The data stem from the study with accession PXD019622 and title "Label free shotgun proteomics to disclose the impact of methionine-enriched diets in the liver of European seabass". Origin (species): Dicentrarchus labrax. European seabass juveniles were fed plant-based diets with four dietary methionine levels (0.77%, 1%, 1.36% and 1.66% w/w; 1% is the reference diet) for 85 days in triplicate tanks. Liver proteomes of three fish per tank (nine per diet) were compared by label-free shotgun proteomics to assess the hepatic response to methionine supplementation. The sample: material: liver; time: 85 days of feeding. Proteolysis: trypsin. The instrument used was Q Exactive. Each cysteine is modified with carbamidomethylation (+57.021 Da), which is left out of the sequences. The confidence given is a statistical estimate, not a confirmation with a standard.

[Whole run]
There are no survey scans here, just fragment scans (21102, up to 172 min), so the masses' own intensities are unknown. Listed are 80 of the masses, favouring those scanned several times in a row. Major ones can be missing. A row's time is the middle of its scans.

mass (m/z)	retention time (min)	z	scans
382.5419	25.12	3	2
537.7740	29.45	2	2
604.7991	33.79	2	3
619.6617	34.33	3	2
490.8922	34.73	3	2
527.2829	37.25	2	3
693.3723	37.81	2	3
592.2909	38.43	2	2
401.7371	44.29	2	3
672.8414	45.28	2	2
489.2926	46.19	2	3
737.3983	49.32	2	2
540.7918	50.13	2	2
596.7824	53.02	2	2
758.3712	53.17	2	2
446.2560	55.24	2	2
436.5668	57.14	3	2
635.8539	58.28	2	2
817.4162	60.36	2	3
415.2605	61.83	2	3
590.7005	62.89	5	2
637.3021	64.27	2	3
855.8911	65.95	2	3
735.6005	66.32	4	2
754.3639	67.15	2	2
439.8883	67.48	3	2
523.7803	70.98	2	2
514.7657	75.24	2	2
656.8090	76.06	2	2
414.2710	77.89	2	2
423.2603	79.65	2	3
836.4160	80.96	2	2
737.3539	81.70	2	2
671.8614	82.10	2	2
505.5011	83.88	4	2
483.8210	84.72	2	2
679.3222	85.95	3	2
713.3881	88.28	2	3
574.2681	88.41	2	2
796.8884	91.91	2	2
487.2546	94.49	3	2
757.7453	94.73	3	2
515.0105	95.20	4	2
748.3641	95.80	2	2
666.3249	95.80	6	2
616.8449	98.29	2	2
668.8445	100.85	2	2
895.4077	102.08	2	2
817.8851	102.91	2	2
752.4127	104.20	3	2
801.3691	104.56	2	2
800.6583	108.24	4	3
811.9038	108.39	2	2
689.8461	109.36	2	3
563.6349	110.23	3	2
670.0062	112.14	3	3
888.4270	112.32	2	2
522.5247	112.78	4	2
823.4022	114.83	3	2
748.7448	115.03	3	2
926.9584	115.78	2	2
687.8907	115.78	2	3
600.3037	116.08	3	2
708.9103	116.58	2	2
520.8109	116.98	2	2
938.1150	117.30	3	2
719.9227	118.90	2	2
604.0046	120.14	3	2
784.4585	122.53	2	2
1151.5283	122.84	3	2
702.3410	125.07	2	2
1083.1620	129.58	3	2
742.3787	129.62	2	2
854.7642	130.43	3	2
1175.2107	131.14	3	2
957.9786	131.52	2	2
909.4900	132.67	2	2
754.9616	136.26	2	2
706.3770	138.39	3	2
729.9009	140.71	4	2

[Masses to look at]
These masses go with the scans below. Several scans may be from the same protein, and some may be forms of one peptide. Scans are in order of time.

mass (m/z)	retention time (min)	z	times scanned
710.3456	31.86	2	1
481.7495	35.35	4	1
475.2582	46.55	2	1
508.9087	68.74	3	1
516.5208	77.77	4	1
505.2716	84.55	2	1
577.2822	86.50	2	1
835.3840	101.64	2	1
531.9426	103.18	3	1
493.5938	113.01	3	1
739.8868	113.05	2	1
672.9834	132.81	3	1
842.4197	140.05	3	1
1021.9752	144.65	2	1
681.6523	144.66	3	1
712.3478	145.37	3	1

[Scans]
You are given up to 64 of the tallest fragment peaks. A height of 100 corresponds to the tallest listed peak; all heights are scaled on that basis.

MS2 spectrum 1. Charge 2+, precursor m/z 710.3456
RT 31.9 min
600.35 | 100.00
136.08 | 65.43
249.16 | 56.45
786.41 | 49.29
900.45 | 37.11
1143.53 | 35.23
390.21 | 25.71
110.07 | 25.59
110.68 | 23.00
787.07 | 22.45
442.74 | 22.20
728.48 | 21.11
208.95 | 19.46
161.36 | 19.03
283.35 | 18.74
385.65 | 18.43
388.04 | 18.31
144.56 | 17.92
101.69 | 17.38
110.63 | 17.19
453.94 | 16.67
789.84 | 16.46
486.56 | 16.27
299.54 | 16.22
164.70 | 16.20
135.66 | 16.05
Fragment matches: imm(Y) (136.08), a2 (249.16), y3 (390.21), y5 (600.35), y7 (786.41), y8 (900.45), y10 (1143.53)
First choice: YINENGEPIQSR
Confidence: 90%
Source protein: protein-glutamine gamma-glutamyltransferase (TGM2, E6ZFH4)

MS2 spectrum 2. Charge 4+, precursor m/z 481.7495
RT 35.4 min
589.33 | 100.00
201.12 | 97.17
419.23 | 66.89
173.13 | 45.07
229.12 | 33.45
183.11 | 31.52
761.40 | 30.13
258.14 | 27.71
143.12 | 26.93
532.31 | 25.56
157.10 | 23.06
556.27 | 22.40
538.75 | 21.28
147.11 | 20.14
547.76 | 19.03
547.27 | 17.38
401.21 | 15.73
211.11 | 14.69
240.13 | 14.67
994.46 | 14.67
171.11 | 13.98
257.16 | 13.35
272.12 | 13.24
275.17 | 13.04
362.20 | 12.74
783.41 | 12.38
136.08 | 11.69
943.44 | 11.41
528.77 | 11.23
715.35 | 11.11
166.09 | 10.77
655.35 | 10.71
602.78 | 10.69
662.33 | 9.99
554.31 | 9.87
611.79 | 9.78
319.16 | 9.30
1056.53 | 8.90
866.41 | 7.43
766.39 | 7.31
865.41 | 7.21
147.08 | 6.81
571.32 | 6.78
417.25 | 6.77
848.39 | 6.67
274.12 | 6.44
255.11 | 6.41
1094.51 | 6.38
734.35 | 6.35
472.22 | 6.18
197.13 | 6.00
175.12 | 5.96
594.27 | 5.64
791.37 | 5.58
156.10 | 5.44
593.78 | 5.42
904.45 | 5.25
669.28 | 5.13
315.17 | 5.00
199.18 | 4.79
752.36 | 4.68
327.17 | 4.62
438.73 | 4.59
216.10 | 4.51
Fragment matches: int GL-CO (143.12), y1 (147.11), int GL (171.11), a2 (201.12), b2-H2O (211.11), int SQ (216.10), b2 (229.12), y2-H2O (257.16), y2-NH3 (258.14), y2 (275.17), int GLGS (315.17), b9 3+ (327.17), y3 (362.20), y4-H2O (401.21), y4 (419.23), y5 (532.31), b10-H2O 2+ (538.75), b10 2+ (547.76), y6-H2O (571.32), y6 (589.33), b11-H2O 2+ (602.78), b11 2+ (611.79), y13 2+ (655.35), b6-H2O (734.35), b6 (752.36), b7-H2O (791.37), b8-H2O (904.45), b10 (1094.51)
First choice: EVEKEHGLGDQIGLGSQK
Confidence: 99%
Source protein: Transmembrane protein 205 (tmem205, A0A8C4GNN3)

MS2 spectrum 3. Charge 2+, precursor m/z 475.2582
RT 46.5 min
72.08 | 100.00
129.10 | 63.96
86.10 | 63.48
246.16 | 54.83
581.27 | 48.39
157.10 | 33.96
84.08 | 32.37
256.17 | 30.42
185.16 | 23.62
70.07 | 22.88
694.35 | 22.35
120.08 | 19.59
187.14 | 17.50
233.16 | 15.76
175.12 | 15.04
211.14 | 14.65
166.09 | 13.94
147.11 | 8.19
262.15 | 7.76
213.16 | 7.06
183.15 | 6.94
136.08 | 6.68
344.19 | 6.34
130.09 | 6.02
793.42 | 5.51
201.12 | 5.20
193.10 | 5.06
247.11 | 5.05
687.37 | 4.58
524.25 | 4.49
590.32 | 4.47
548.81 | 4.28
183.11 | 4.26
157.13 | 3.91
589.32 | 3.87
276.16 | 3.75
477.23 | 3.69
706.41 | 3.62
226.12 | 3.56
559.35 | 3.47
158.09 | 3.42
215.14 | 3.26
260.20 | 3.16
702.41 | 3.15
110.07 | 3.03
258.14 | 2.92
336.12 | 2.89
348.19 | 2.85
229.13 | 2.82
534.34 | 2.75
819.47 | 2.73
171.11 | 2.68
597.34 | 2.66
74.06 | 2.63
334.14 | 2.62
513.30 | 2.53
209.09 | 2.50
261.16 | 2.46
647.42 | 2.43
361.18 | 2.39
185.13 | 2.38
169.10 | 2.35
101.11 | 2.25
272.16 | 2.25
Fragment matches: imm(V) (72.08), imm(L/I) (86.10), a2 (129.10), imm(Y) (136.08), b2 (157.10), y1-NH3 (158.09), int IG (171.11), y1 (175.12), int VI-CO (185.16), int VI (213.16), y2-NH3 (229.13), y2 (246.16), b3 (256.17), int GYD (336.12), y3 (361.18), y4 (524.25), y5 (581.27), y6 (694.35), y7 (793.42)
First choice: GVVIGYDAR
Confidence: 99%
Source protein: Phosphoglucomutase 2 (pgm2, A0A8C4IV70)

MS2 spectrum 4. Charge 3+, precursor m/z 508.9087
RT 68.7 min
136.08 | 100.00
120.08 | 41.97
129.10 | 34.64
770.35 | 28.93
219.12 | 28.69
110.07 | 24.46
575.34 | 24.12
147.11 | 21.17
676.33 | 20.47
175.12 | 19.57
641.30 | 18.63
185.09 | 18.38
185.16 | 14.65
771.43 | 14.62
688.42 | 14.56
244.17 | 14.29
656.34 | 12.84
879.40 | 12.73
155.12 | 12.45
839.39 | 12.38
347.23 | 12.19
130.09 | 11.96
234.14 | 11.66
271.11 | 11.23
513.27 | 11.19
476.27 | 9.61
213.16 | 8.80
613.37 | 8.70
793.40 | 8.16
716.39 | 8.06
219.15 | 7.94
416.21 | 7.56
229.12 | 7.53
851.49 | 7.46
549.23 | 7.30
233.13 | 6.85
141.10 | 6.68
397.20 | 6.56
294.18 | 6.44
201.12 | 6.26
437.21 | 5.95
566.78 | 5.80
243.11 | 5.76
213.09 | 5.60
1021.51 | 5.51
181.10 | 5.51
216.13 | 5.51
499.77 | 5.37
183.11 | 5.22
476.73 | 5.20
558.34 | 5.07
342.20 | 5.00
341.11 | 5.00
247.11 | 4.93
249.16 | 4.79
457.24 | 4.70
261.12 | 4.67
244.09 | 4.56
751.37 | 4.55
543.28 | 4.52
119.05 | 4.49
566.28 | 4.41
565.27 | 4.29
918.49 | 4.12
Fragment matches: imm(H) (110.07), imm(F) (120.08), y1-H2O (129.10), y1-NH3 (130.09), imm(Y) (136.08), y1 (147.11), a2 (185.09), b2 (213.09), y2 (294.18), y6 2+ (397.20), int DIHA (437.21), y3 (457.24), y9-H2O 2+ (566.28), y9-NH3 2+ (566.78), y5 (656.34), y6 (793.40), y8 (1021.51)
First choice: DPYQDIHAQYFK
Confidence: 99%
Source protein: Phosphoglucomutase 2 (pgm2, A0A8C4IV70)

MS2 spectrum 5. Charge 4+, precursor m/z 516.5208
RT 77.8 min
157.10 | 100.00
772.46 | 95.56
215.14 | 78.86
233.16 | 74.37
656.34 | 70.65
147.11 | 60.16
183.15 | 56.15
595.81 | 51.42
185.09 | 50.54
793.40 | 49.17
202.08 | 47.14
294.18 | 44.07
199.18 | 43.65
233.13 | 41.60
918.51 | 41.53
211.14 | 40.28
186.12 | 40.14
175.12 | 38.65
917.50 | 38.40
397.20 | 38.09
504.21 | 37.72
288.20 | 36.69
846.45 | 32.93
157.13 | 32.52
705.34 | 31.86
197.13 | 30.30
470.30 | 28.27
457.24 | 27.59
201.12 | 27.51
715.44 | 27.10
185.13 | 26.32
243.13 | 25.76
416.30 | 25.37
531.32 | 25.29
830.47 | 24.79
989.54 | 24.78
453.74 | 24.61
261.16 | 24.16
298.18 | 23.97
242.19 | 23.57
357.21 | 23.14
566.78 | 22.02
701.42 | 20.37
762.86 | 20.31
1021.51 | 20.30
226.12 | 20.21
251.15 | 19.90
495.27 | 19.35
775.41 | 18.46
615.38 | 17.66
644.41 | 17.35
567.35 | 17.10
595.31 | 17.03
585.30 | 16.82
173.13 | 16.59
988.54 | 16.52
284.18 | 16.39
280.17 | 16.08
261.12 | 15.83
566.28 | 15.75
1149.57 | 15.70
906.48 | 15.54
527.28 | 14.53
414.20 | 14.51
Against scan 4, the neutral mass is about 538.35 Da heavier. Recurring here: scan 4's y1, y2, y3, y5, y6, y6 2+ and y8.
Fragment matches: y1 (147.11), a2 (157.10), b2 (185.09), b3-H2O (280.17), y2 (294.18), b3 (298.18), int LKD (357.21), y6 2+ (397.20), y7 2+ (453.74), y3 (457.24), int LLKD (470.30), int DPYQ (504.21), y9-H2O 2+ (566.28), y9-NH3 2+ (566.78), int PLLKD (567.35), y4 (585.30), y5 (656.34), y11 2+ (705.34), y12 2+ (762.86), y6 (793.40), y7 (906.48), y8 (1021.51), y9 (1149.57)
First choice: SPLLKDPYQDIHAQYFK
Confidence: 99%
Source protein: Phosphoglucomutase 2 (pgm2, A0A8C4IV70)

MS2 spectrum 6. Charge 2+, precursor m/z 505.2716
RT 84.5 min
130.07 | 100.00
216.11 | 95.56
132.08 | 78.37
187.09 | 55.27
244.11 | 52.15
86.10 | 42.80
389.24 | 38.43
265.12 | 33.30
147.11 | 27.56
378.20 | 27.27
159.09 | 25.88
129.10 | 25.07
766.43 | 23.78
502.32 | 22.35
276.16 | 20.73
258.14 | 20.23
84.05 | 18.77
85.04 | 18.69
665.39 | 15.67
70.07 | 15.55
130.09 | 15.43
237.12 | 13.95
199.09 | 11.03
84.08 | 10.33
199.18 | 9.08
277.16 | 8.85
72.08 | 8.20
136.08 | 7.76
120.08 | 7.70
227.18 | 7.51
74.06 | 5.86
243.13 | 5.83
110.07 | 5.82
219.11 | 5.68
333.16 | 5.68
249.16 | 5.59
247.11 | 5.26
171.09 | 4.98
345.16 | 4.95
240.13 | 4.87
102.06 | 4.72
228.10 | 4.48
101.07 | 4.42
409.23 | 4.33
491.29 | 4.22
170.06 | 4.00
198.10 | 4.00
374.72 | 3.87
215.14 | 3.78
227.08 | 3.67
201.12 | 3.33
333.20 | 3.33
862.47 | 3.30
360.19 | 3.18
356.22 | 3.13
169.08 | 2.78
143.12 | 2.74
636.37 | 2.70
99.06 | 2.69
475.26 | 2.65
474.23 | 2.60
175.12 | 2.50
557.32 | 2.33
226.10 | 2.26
Fragment matches: imm(T) (74.06), imm(E-H2O) (84.05), imm(K-NH3) (84.08), imm(L/I) (86.10), imm(E) (102.06), y1-H2O (129.10), y1-NH3 (130.09), imm(Y) (136.08), y1 (147.11), imm(W) (159.09), int IL-CO (199.18), int LE-CO (215.14), a2 (216.11), b2-H2O (226.10), int IL (227.18), int TY-CO (237.12), int LE (243.13), b2 (244.11), int TY-H2O (247.11), int YI-CO (249.16), y2-H2O (258.14), int TY (265.12), y2 (276.16), int YI (277.16), y5 2+ (333.20), b3 (345.16), int ILE (356.22), int TYI-H2O (360.19), y6-H2O 2+ (374.72), int TYI (378.20), y3 (389.24), int TYIL (491.29), y4 (502.32), y5 (665.39), y6 (766.43)
First choice: GWTYILEK
Confidence: 99%
Source protein: Nicotinamide phosphoribosyltransferase (nampt1, A0A8C4IQ39)

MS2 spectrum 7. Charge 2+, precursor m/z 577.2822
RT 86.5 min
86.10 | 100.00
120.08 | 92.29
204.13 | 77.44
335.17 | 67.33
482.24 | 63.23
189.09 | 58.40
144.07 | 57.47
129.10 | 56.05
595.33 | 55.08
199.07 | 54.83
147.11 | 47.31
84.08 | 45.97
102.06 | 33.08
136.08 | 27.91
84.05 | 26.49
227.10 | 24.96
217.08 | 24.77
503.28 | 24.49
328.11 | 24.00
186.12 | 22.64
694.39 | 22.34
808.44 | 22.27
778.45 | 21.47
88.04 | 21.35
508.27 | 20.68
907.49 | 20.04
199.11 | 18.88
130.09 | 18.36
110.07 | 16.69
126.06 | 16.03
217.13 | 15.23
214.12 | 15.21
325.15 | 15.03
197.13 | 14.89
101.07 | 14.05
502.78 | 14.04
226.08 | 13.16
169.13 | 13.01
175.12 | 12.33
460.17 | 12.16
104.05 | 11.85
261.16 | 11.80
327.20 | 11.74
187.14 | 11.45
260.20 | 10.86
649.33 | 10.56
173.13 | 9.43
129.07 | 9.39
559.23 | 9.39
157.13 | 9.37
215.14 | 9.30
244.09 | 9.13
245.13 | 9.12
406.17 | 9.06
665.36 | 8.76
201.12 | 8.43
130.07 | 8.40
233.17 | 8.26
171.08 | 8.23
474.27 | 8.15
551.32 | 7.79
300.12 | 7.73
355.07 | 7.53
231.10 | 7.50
Fragment matches: imm(E-H2O) (84.05), imm(K-NH3) (84.08), imm(L/I) (86.10), a1 (88.04), imm(E) (102.06), imm(M) (104.05), imm(F) (120.08), y1-H2O (129.10), y1-NH3 (130.09), y1 (147.11), y2-H2O (186.12), a2 (189.09), b2-H2O (199.07), y2 (204.13), int NV (214.12), b2 (217.08), int EN-H2O (226.08), int TE (231.10), int LF-CO (233.17), int EN (244.09), int LF (261.16), int NVL (327.20), b3-H2O (328.11), y3 (335.17), b4 (460.17), int NVLF (474.27), y4 (482.24), b5 (559.23), y5 (595.33), y6 (694.39), y7 (808.44)
First choice: DTENVLFMGK
Confidence: 99%
Source protein: Thyroxine-binding globulin (LOC127375470, A0A8P4KNY5)

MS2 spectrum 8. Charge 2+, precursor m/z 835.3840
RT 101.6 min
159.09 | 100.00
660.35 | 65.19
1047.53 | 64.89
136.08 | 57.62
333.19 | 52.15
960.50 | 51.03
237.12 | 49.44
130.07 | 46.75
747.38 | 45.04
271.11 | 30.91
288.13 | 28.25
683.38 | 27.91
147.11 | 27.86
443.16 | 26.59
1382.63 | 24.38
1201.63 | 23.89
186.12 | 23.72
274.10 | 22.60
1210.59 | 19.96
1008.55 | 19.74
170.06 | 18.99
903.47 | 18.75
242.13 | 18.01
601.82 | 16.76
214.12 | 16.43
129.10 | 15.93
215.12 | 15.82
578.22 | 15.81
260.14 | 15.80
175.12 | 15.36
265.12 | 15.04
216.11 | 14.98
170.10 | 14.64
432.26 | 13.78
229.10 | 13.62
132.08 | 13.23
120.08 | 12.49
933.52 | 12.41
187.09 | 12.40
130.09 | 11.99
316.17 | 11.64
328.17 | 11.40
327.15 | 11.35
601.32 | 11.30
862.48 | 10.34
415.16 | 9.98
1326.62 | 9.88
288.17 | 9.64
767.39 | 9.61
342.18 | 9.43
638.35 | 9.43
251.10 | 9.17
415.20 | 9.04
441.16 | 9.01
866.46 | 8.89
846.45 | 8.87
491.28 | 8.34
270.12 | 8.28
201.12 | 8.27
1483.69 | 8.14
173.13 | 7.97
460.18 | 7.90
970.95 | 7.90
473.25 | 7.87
Fragment matches: y1-H2O (129.10), y1-NH3 (130.09), imm(Y) (136.08), y1 (147.11), imm(W) (159.09), int GGV (214.12), int PM (229.10), int YS (251.10), a2 (260.14), b2-H2O (270.12), int TGD (274.10), b2 (288.13), y2-NH3 (316.17), b3-H2O (327.15), int PMV (328.17), y2 (333.19), int VSPM (415.20), y3 (432.26), b4 (460.18), y5 (660.35), y6 (747.38), y7 (846.45), y8 (903.47), y9 (960.50), y10 (1047.53), y11 (1210.59), y13 (1382.63), y14 (1483.69)
First choice: WTGDYSGGVSPMVWK
Confidence: 99%
Source protein: protein-glutamine gamma-glutamyltransferase (TGM2, E6ZFH4)

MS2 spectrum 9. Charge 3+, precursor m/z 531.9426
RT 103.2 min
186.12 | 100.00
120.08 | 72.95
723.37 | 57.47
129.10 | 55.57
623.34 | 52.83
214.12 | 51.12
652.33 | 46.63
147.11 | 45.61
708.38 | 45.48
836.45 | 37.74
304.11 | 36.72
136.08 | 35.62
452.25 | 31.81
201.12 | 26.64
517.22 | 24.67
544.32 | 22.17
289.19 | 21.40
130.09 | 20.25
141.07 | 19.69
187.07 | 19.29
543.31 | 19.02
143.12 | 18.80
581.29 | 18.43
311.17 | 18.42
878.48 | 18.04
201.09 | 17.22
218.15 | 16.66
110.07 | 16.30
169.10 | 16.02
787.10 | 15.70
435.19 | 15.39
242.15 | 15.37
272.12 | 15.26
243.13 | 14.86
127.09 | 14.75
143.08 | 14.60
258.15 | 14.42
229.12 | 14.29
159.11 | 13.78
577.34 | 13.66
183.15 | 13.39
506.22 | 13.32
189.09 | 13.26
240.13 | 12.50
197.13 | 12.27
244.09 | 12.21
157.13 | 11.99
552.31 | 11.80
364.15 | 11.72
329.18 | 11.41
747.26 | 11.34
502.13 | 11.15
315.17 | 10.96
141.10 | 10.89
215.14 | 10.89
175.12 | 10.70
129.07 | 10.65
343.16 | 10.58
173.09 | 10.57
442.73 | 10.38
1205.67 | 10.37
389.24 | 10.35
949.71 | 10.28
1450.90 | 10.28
Fragment matches: y1-H2O (129.10), y1-NH3 (130.09), imm(Y) (136.08), y1 (147.11), a2 (186.12), y2-NH3 (201.12), b2 (214.12), y2 (218.15), int AAE (272.12), y3 (289.19), int TSD (304.11), b3 (315.17), int AEY (364.15), int AAEY (435.19), y4 (452.25), b5 (517.22), y5 (581.29), y6 (652.33), y7 (723.37), y8 (836.45)
First choice: NVTSDLQLAAEYAAK
Confidence: 99%
Source protein: Forkhead box K1 (foxk1, A0A8C4H657)

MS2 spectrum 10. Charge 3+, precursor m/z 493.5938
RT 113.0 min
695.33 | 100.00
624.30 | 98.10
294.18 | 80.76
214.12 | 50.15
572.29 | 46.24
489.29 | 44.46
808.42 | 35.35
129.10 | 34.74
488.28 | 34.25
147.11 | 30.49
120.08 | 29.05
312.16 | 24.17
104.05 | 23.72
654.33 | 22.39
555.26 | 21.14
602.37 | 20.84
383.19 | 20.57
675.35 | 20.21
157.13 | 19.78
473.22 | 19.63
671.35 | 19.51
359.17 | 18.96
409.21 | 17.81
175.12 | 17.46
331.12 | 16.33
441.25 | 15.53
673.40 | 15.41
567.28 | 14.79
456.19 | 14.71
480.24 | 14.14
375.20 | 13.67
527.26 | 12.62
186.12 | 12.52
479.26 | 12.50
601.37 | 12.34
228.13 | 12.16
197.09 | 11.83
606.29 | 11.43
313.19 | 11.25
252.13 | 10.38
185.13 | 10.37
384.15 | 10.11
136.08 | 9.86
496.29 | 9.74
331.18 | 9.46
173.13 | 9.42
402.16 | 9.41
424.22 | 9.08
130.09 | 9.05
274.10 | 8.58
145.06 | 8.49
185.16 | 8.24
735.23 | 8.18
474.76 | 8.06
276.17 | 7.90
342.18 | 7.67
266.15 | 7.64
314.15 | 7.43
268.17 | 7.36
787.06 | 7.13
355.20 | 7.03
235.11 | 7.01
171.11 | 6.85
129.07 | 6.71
Fragment matches: imm(M) (104.05), imm(F) (120.08), int AG (129.07), y1-H2O (129.10), y1-NH3 (130.09), int GS (145.06), y1 (147.11), int LA-CO (157.13), int VA (171.11), int LA (185.13), a2 (186.12), b2-NH3 (197.09), b2 (214.12), int VAG (228.13), int SAD (274.10), y2-H2O (276.17), y2 (294.18), b3 (313.19), int GSAD (331.12), int NVAG (342.18), int VAGM (359.17), y3 (409.21), b5-NH3 (424.22), b5 (441.25), y4 (480.24), b6-NH3 (555.26), y5 (567.28), b6 (572.29), y6-H2O (606.29), y6 (624.30), b7-NH3 (654.33), b7 (671.35), y7 (695.33), y8 (808.42)
First choice: VNVAGMVLAGSADFK
Confidence: 99%
Source protein: Eukaryotic peptide chain release factor subunit 1 (A0A8C4DWB8)

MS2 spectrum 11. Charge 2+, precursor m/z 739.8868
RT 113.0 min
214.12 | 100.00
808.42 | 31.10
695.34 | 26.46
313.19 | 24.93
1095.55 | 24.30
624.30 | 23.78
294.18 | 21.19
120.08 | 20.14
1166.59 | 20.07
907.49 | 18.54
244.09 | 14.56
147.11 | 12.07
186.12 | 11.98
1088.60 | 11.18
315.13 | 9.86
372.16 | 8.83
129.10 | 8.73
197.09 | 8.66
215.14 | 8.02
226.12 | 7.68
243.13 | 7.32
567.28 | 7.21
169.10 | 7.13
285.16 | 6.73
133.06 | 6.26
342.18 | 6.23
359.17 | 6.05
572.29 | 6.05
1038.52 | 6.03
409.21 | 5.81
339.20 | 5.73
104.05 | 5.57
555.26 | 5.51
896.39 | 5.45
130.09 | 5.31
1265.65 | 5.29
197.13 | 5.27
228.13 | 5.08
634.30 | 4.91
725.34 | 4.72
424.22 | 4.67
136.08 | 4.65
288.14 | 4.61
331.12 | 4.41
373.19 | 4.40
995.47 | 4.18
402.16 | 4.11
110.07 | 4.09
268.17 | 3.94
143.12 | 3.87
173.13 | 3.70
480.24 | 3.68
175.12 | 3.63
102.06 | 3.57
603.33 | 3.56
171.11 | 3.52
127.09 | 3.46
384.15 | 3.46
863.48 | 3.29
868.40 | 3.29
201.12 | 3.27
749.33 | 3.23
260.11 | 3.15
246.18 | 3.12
The same neutral mass as scan 10, in a different charge state and at about the same time. Recurring here: that scan's y1, y2, y3, y4, y5, y6, y7 and y8.
Fragment matches: imm(M) (104.05), imm(F) (120.08), y1-H2O (129.10), y1-NH3 (130.09), int VA-CO (143.12), y1 (147.11), int VA (171.11), a2 (186.12), b2-NH3 (197.09), b2 (214.12), int VAG (228.13), int AGM (260.11), int NVA (285.16), int GMV (288.14), y2 (294.18), b3 (313.19), int GSAD (331.12), int NVAG (342.18), int VAGM (359.17), y3 (409.21), b5-NH3 (424.22), y4 (480.24), b6-NH3 (555.26), y5 (567.28), b6 (572.29), y6 (624.30), y7 (695.34), y8 (808.42), y9 (907.49), y10 (1038.52), y11 (1095.55), y12 (1166.59), y13 (1265.65)
First choice: VNVAGMVLAGSADFK
Confidence: 99%
Source protein: Eukaryotic peptide chain release factor subunit 1 (A0A8C4DWB8)

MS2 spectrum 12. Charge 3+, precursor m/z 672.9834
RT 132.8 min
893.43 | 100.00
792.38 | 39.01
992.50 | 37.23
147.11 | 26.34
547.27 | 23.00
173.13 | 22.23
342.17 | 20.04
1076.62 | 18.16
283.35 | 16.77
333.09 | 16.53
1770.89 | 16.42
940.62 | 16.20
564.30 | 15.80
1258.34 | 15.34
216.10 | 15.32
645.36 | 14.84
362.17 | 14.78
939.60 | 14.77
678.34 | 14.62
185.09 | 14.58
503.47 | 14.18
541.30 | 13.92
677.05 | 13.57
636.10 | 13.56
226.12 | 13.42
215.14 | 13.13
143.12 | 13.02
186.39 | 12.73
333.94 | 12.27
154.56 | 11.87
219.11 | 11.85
Fragment matches: y1 (147.11), int TN (216.10), int FA (219.11), b3 (333.09), int FDV (362.17), y5-NH3 (547.27), y5 (564.30), y6 (678.34), y7 (792.38), y8 (893.43), y9 (992.50)
First choice: GCDFDVFALVTNNTQSTK
Confidence: 90%
Source protein: protein-glutamine gamma-glutamyltransferase (TGM2, E6ZFH4)

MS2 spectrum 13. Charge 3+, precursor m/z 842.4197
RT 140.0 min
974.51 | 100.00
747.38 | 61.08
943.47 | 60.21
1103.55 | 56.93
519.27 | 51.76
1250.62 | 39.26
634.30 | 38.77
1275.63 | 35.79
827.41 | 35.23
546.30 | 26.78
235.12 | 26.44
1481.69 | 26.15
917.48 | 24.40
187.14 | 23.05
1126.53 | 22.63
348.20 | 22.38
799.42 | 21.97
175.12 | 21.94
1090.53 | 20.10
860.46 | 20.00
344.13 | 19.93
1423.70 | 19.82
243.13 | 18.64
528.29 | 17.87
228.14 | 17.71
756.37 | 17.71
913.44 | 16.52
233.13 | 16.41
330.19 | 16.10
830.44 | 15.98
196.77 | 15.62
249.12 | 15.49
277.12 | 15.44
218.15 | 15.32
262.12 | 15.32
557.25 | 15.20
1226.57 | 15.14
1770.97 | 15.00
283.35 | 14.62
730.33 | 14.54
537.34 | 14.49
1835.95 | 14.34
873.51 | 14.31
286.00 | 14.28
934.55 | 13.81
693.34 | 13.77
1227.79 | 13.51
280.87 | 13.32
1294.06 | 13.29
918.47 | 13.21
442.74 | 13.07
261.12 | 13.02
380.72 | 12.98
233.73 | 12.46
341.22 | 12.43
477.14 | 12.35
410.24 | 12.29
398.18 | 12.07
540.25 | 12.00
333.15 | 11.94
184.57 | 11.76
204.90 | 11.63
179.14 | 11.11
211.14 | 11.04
Fragment matches: y1 (175.12), int PI (211.14), int GGI (228.14), b2 (235.12), int FE-CO (249.12), int NF (262.12), int FE (277.12), b3-H2O (330.19), int FGQ (333.15), int GGIL (341.22), b3 (348.20), int PWN (398.18), y4 (519.27), b5-H2O (528.29), b5 (546.30), y5 (634.30), int PWNFGQ (730.33), y6 (747.38), y7 (860.46), y8 (917.48), b8 (943.47), y9 (974.51), b9 (1090.53), y10 (1103.55), y11 (1250.62), b11 (1275.63)
First choice: HPIPTPWNFGQFEGGILDACLR
Confidence: 99%
Source protein: protein-glutamine gamma-glutamyltransferase (TGM2, E6ZFH4)

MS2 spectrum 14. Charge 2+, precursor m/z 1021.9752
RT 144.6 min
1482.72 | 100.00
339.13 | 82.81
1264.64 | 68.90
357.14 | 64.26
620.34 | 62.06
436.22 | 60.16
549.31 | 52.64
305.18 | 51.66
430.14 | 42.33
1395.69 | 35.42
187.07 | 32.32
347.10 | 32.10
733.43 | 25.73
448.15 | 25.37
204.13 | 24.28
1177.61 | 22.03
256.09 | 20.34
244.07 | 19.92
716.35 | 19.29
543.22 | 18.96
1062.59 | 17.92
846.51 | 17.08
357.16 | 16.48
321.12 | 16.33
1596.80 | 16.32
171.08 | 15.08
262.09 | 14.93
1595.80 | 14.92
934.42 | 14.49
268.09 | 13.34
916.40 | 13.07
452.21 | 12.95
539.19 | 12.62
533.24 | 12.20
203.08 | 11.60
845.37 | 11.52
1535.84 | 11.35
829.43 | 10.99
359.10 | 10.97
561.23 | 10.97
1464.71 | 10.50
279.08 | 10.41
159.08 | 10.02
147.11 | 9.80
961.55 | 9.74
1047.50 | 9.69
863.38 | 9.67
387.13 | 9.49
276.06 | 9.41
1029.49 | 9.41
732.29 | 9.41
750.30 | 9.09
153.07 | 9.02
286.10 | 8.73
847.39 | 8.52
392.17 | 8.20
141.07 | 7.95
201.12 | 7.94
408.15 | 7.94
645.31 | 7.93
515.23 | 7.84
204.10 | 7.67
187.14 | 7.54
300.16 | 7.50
Fragment matches: y1 (147.11), a2 (159.08), b2 (187.07), int IS (201.12), y2 (204.13), int CT-H2O (244.07), int CT (262.09), int DC (276.06), y3 (305.18), b3 (347.10), b4-H2O (430.14), y4 (436.22), b4 (448.15), a5 (533.24), b5-H2O (543.22), y5 (549.31), b5 (561.23), y6 (620.34), y7 (733.43), y8 (846.51), y9 (961.55), y10 (1062.59), y11 (1177.61), y12 (1264.64), y13 (1395.69), y14-H2O (1464.71), y14 (1482.72), y15 (1595.80), y15 isotope (1596.80)
First choice: ADCTISMSDTDLLALMTGK
Confidence: 99%
Source protein: Sterol carrier protein 2b (scp2b, A0A8C4E3E0)

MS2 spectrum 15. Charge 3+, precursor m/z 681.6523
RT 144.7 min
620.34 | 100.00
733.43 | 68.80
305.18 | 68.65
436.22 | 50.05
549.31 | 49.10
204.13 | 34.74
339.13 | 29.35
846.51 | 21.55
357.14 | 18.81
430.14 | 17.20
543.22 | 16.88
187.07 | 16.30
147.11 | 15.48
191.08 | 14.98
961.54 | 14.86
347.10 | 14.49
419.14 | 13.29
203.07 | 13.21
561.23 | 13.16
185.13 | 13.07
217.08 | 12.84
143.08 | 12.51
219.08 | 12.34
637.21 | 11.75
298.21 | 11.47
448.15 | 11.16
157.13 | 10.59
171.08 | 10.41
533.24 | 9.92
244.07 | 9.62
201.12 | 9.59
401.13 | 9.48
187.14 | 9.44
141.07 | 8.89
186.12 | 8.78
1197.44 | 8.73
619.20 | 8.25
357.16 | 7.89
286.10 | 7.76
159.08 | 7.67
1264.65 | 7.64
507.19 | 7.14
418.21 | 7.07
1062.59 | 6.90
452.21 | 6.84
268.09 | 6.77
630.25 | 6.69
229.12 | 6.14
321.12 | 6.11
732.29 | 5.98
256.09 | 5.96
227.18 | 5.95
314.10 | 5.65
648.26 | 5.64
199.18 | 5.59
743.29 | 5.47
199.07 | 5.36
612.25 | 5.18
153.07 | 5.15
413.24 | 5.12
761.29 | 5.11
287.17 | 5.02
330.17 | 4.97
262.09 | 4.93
The same neutral mass as scan 14, at another charge and at about the same time. Recurring here: scan 14's y4, y5, y6, y7, y8, y9, y10 and y12.
Fragment matches: y1 (147.11), int LA-CO (157.13), a2 (159.08), int LA (185.13), y2-H2O (186.12), b2 (187.07), int SM-CO (191.08), int DT-H2O (199.07), int LL-CO (199.18), int IS (201.12), int SD (203.07), y2 (204.13), int DT (217.08), int SM (219.08), int LL (227.18), int DL (229.12), int CT-H2O (244.07), int CT (262.09), y3-H2O (287.17), int LLA (298.21), y3 (305.18), int TDL (330.17), b3 (347.10), int DLLA (413.24), y4-H2O (418.21), int SDTD (419.14), b4-H2O (430.14), y4 (436.22), b4 (448.15), a5 (533.24), b5-H2O (543.22), y5 (549.31), b5 (561.23), y6 (620.34), b6-H2O (630.25), b6 (648.26), y7 (733.43), b7-H2O (761.29), y8 (846.51), y9 (961.54), y10 (1062.59), b11 (1197.44), y12 (1264.65)
First choice: ADCTISMSDTDLLALMTGK
Confidence: 99%
Source protein: Sterol carrier protein 2b (scp2b, A0A8C4E3E0)

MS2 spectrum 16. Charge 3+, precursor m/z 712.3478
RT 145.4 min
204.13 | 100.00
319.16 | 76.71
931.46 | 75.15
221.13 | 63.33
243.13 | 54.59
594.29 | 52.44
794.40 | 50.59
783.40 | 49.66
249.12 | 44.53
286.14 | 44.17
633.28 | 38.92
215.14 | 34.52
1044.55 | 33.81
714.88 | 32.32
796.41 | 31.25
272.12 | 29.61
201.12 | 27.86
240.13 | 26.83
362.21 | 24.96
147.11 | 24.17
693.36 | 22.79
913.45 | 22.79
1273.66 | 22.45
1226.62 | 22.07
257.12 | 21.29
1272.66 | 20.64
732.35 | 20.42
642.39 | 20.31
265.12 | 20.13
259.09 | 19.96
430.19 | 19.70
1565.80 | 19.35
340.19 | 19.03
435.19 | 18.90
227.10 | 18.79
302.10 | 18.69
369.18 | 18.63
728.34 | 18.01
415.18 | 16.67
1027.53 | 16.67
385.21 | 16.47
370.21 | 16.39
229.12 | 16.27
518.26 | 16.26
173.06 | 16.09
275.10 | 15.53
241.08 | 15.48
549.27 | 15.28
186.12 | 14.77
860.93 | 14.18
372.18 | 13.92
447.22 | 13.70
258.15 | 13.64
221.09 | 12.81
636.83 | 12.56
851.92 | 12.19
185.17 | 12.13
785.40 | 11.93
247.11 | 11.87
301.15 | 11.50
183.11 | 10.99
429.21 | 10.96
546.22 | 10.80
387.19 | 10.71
Fragment matches: y1 (147.11), b2 (173.06), int TV-H2O (183.11), y2-H2O (186.12), int TV (201.12), y2 (204.13), int LE-CO (215.14), int YG (221.09), int DL (229.12), int EE-H2O (241.08), int LE (243.13), a3 (258.15), int EE (259.09), int GVD (272.12), b3 (286.14), y3-H2O (301.15), y3 (319.16), int LEE (372.18), int GVDL (385.21), a4 (387.19), b4 (415.18), y4-H2O (429.21), y4-NH3 (430.19), int YGVD (435.19), y4 (447.22), y5 (594.29), y11 2+ (636.83), y6 (693.36), y13 2+ (714.88), y7 (794.40), y14 2+ (796.41), y15-H2O 2+ (851.92), y15 2+ (860.93), y8-H2O (913.45), y8 (931.46), y9-NH3 (1027.53), y9 (1044.55), y11 (1272.66), y11 isotope (1273.66)
First choice: GDLEEYGVDLLHTVFQN(deam)GK
Confidence: 99%
Source protein: Nicotinamide phosphoribosyltransferase (nampt1, A0A8C4IQ39)

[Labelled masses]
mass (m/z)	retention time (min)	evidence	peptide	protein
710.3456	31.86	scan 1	YINENGEPIQSR	TGM2
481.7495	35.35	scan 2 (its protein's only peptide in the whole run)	EVEKEHGLGDQIGLGSQK	tmem205 (rests on one peptide)
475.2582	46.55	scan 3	GVVIGYDAR	pgm2
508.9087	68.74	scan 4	DPYQDIHAQYFK	pgm2
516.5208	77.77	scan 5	SPLLKDPYQDIHAQYFK	pgm2
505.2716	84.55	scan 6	GWTYILEK	nampt1
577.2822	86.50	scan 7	DTENVLFMGK	Thyroxine-binding globulin (A0A8P4KNY5)
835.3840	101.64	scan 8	WTGDYSGGVSPMVWK	TGM2
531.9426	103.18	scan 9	NVTSDLQLAAEYAAK	foxk1
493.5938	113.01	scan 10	VNVAGMVLAGSADFK	Eukaryotic peptide chain release factor subunit 1 (A0A8C4DWB8)
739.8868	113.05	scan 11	VNVAGMVLAGSADFK	Eukaryotic peptide chain release factor subunit 1 (A0A8C4DWB8)
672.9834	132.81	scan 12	GCDFDVFALVTNNTQSTK	TGM2
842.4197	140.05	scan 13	HPIPTPWNFGQFEGGILDACLR	TGM2
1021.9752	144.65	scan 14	ADCTISMSDTDLLALMTGK	scp2b
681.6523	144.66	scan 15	ADCTISMSDTDLLALMTGK	scp2b
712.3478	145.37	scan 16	GDLEEYGVDLLHTVFQN(deam)GK	nampt1

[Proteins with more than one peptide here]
- Scans 1, 8, 12 and 13: 4 peptides of protein-glutamine gamma-glutamyltransferase (TGM2, E6ZFH4). These scans cover residues 68-89, 135-149, 210-221 and 379-396 of its 580 residues.
- Scans 3, 4 and 5: 3 peptides of Phosphoglucomutase 2 (pgm2, A0A8C4IV70). These scans cover residues 102-110 and 217-233 of its 615 residues.
- Scans 6 and 16: 2 peptides of Nicotinamide phosphoribosyltransferase (nampt1, A0A8C4IQ39). These scans cover residues 99-106 and 447-465 of its 491 residues.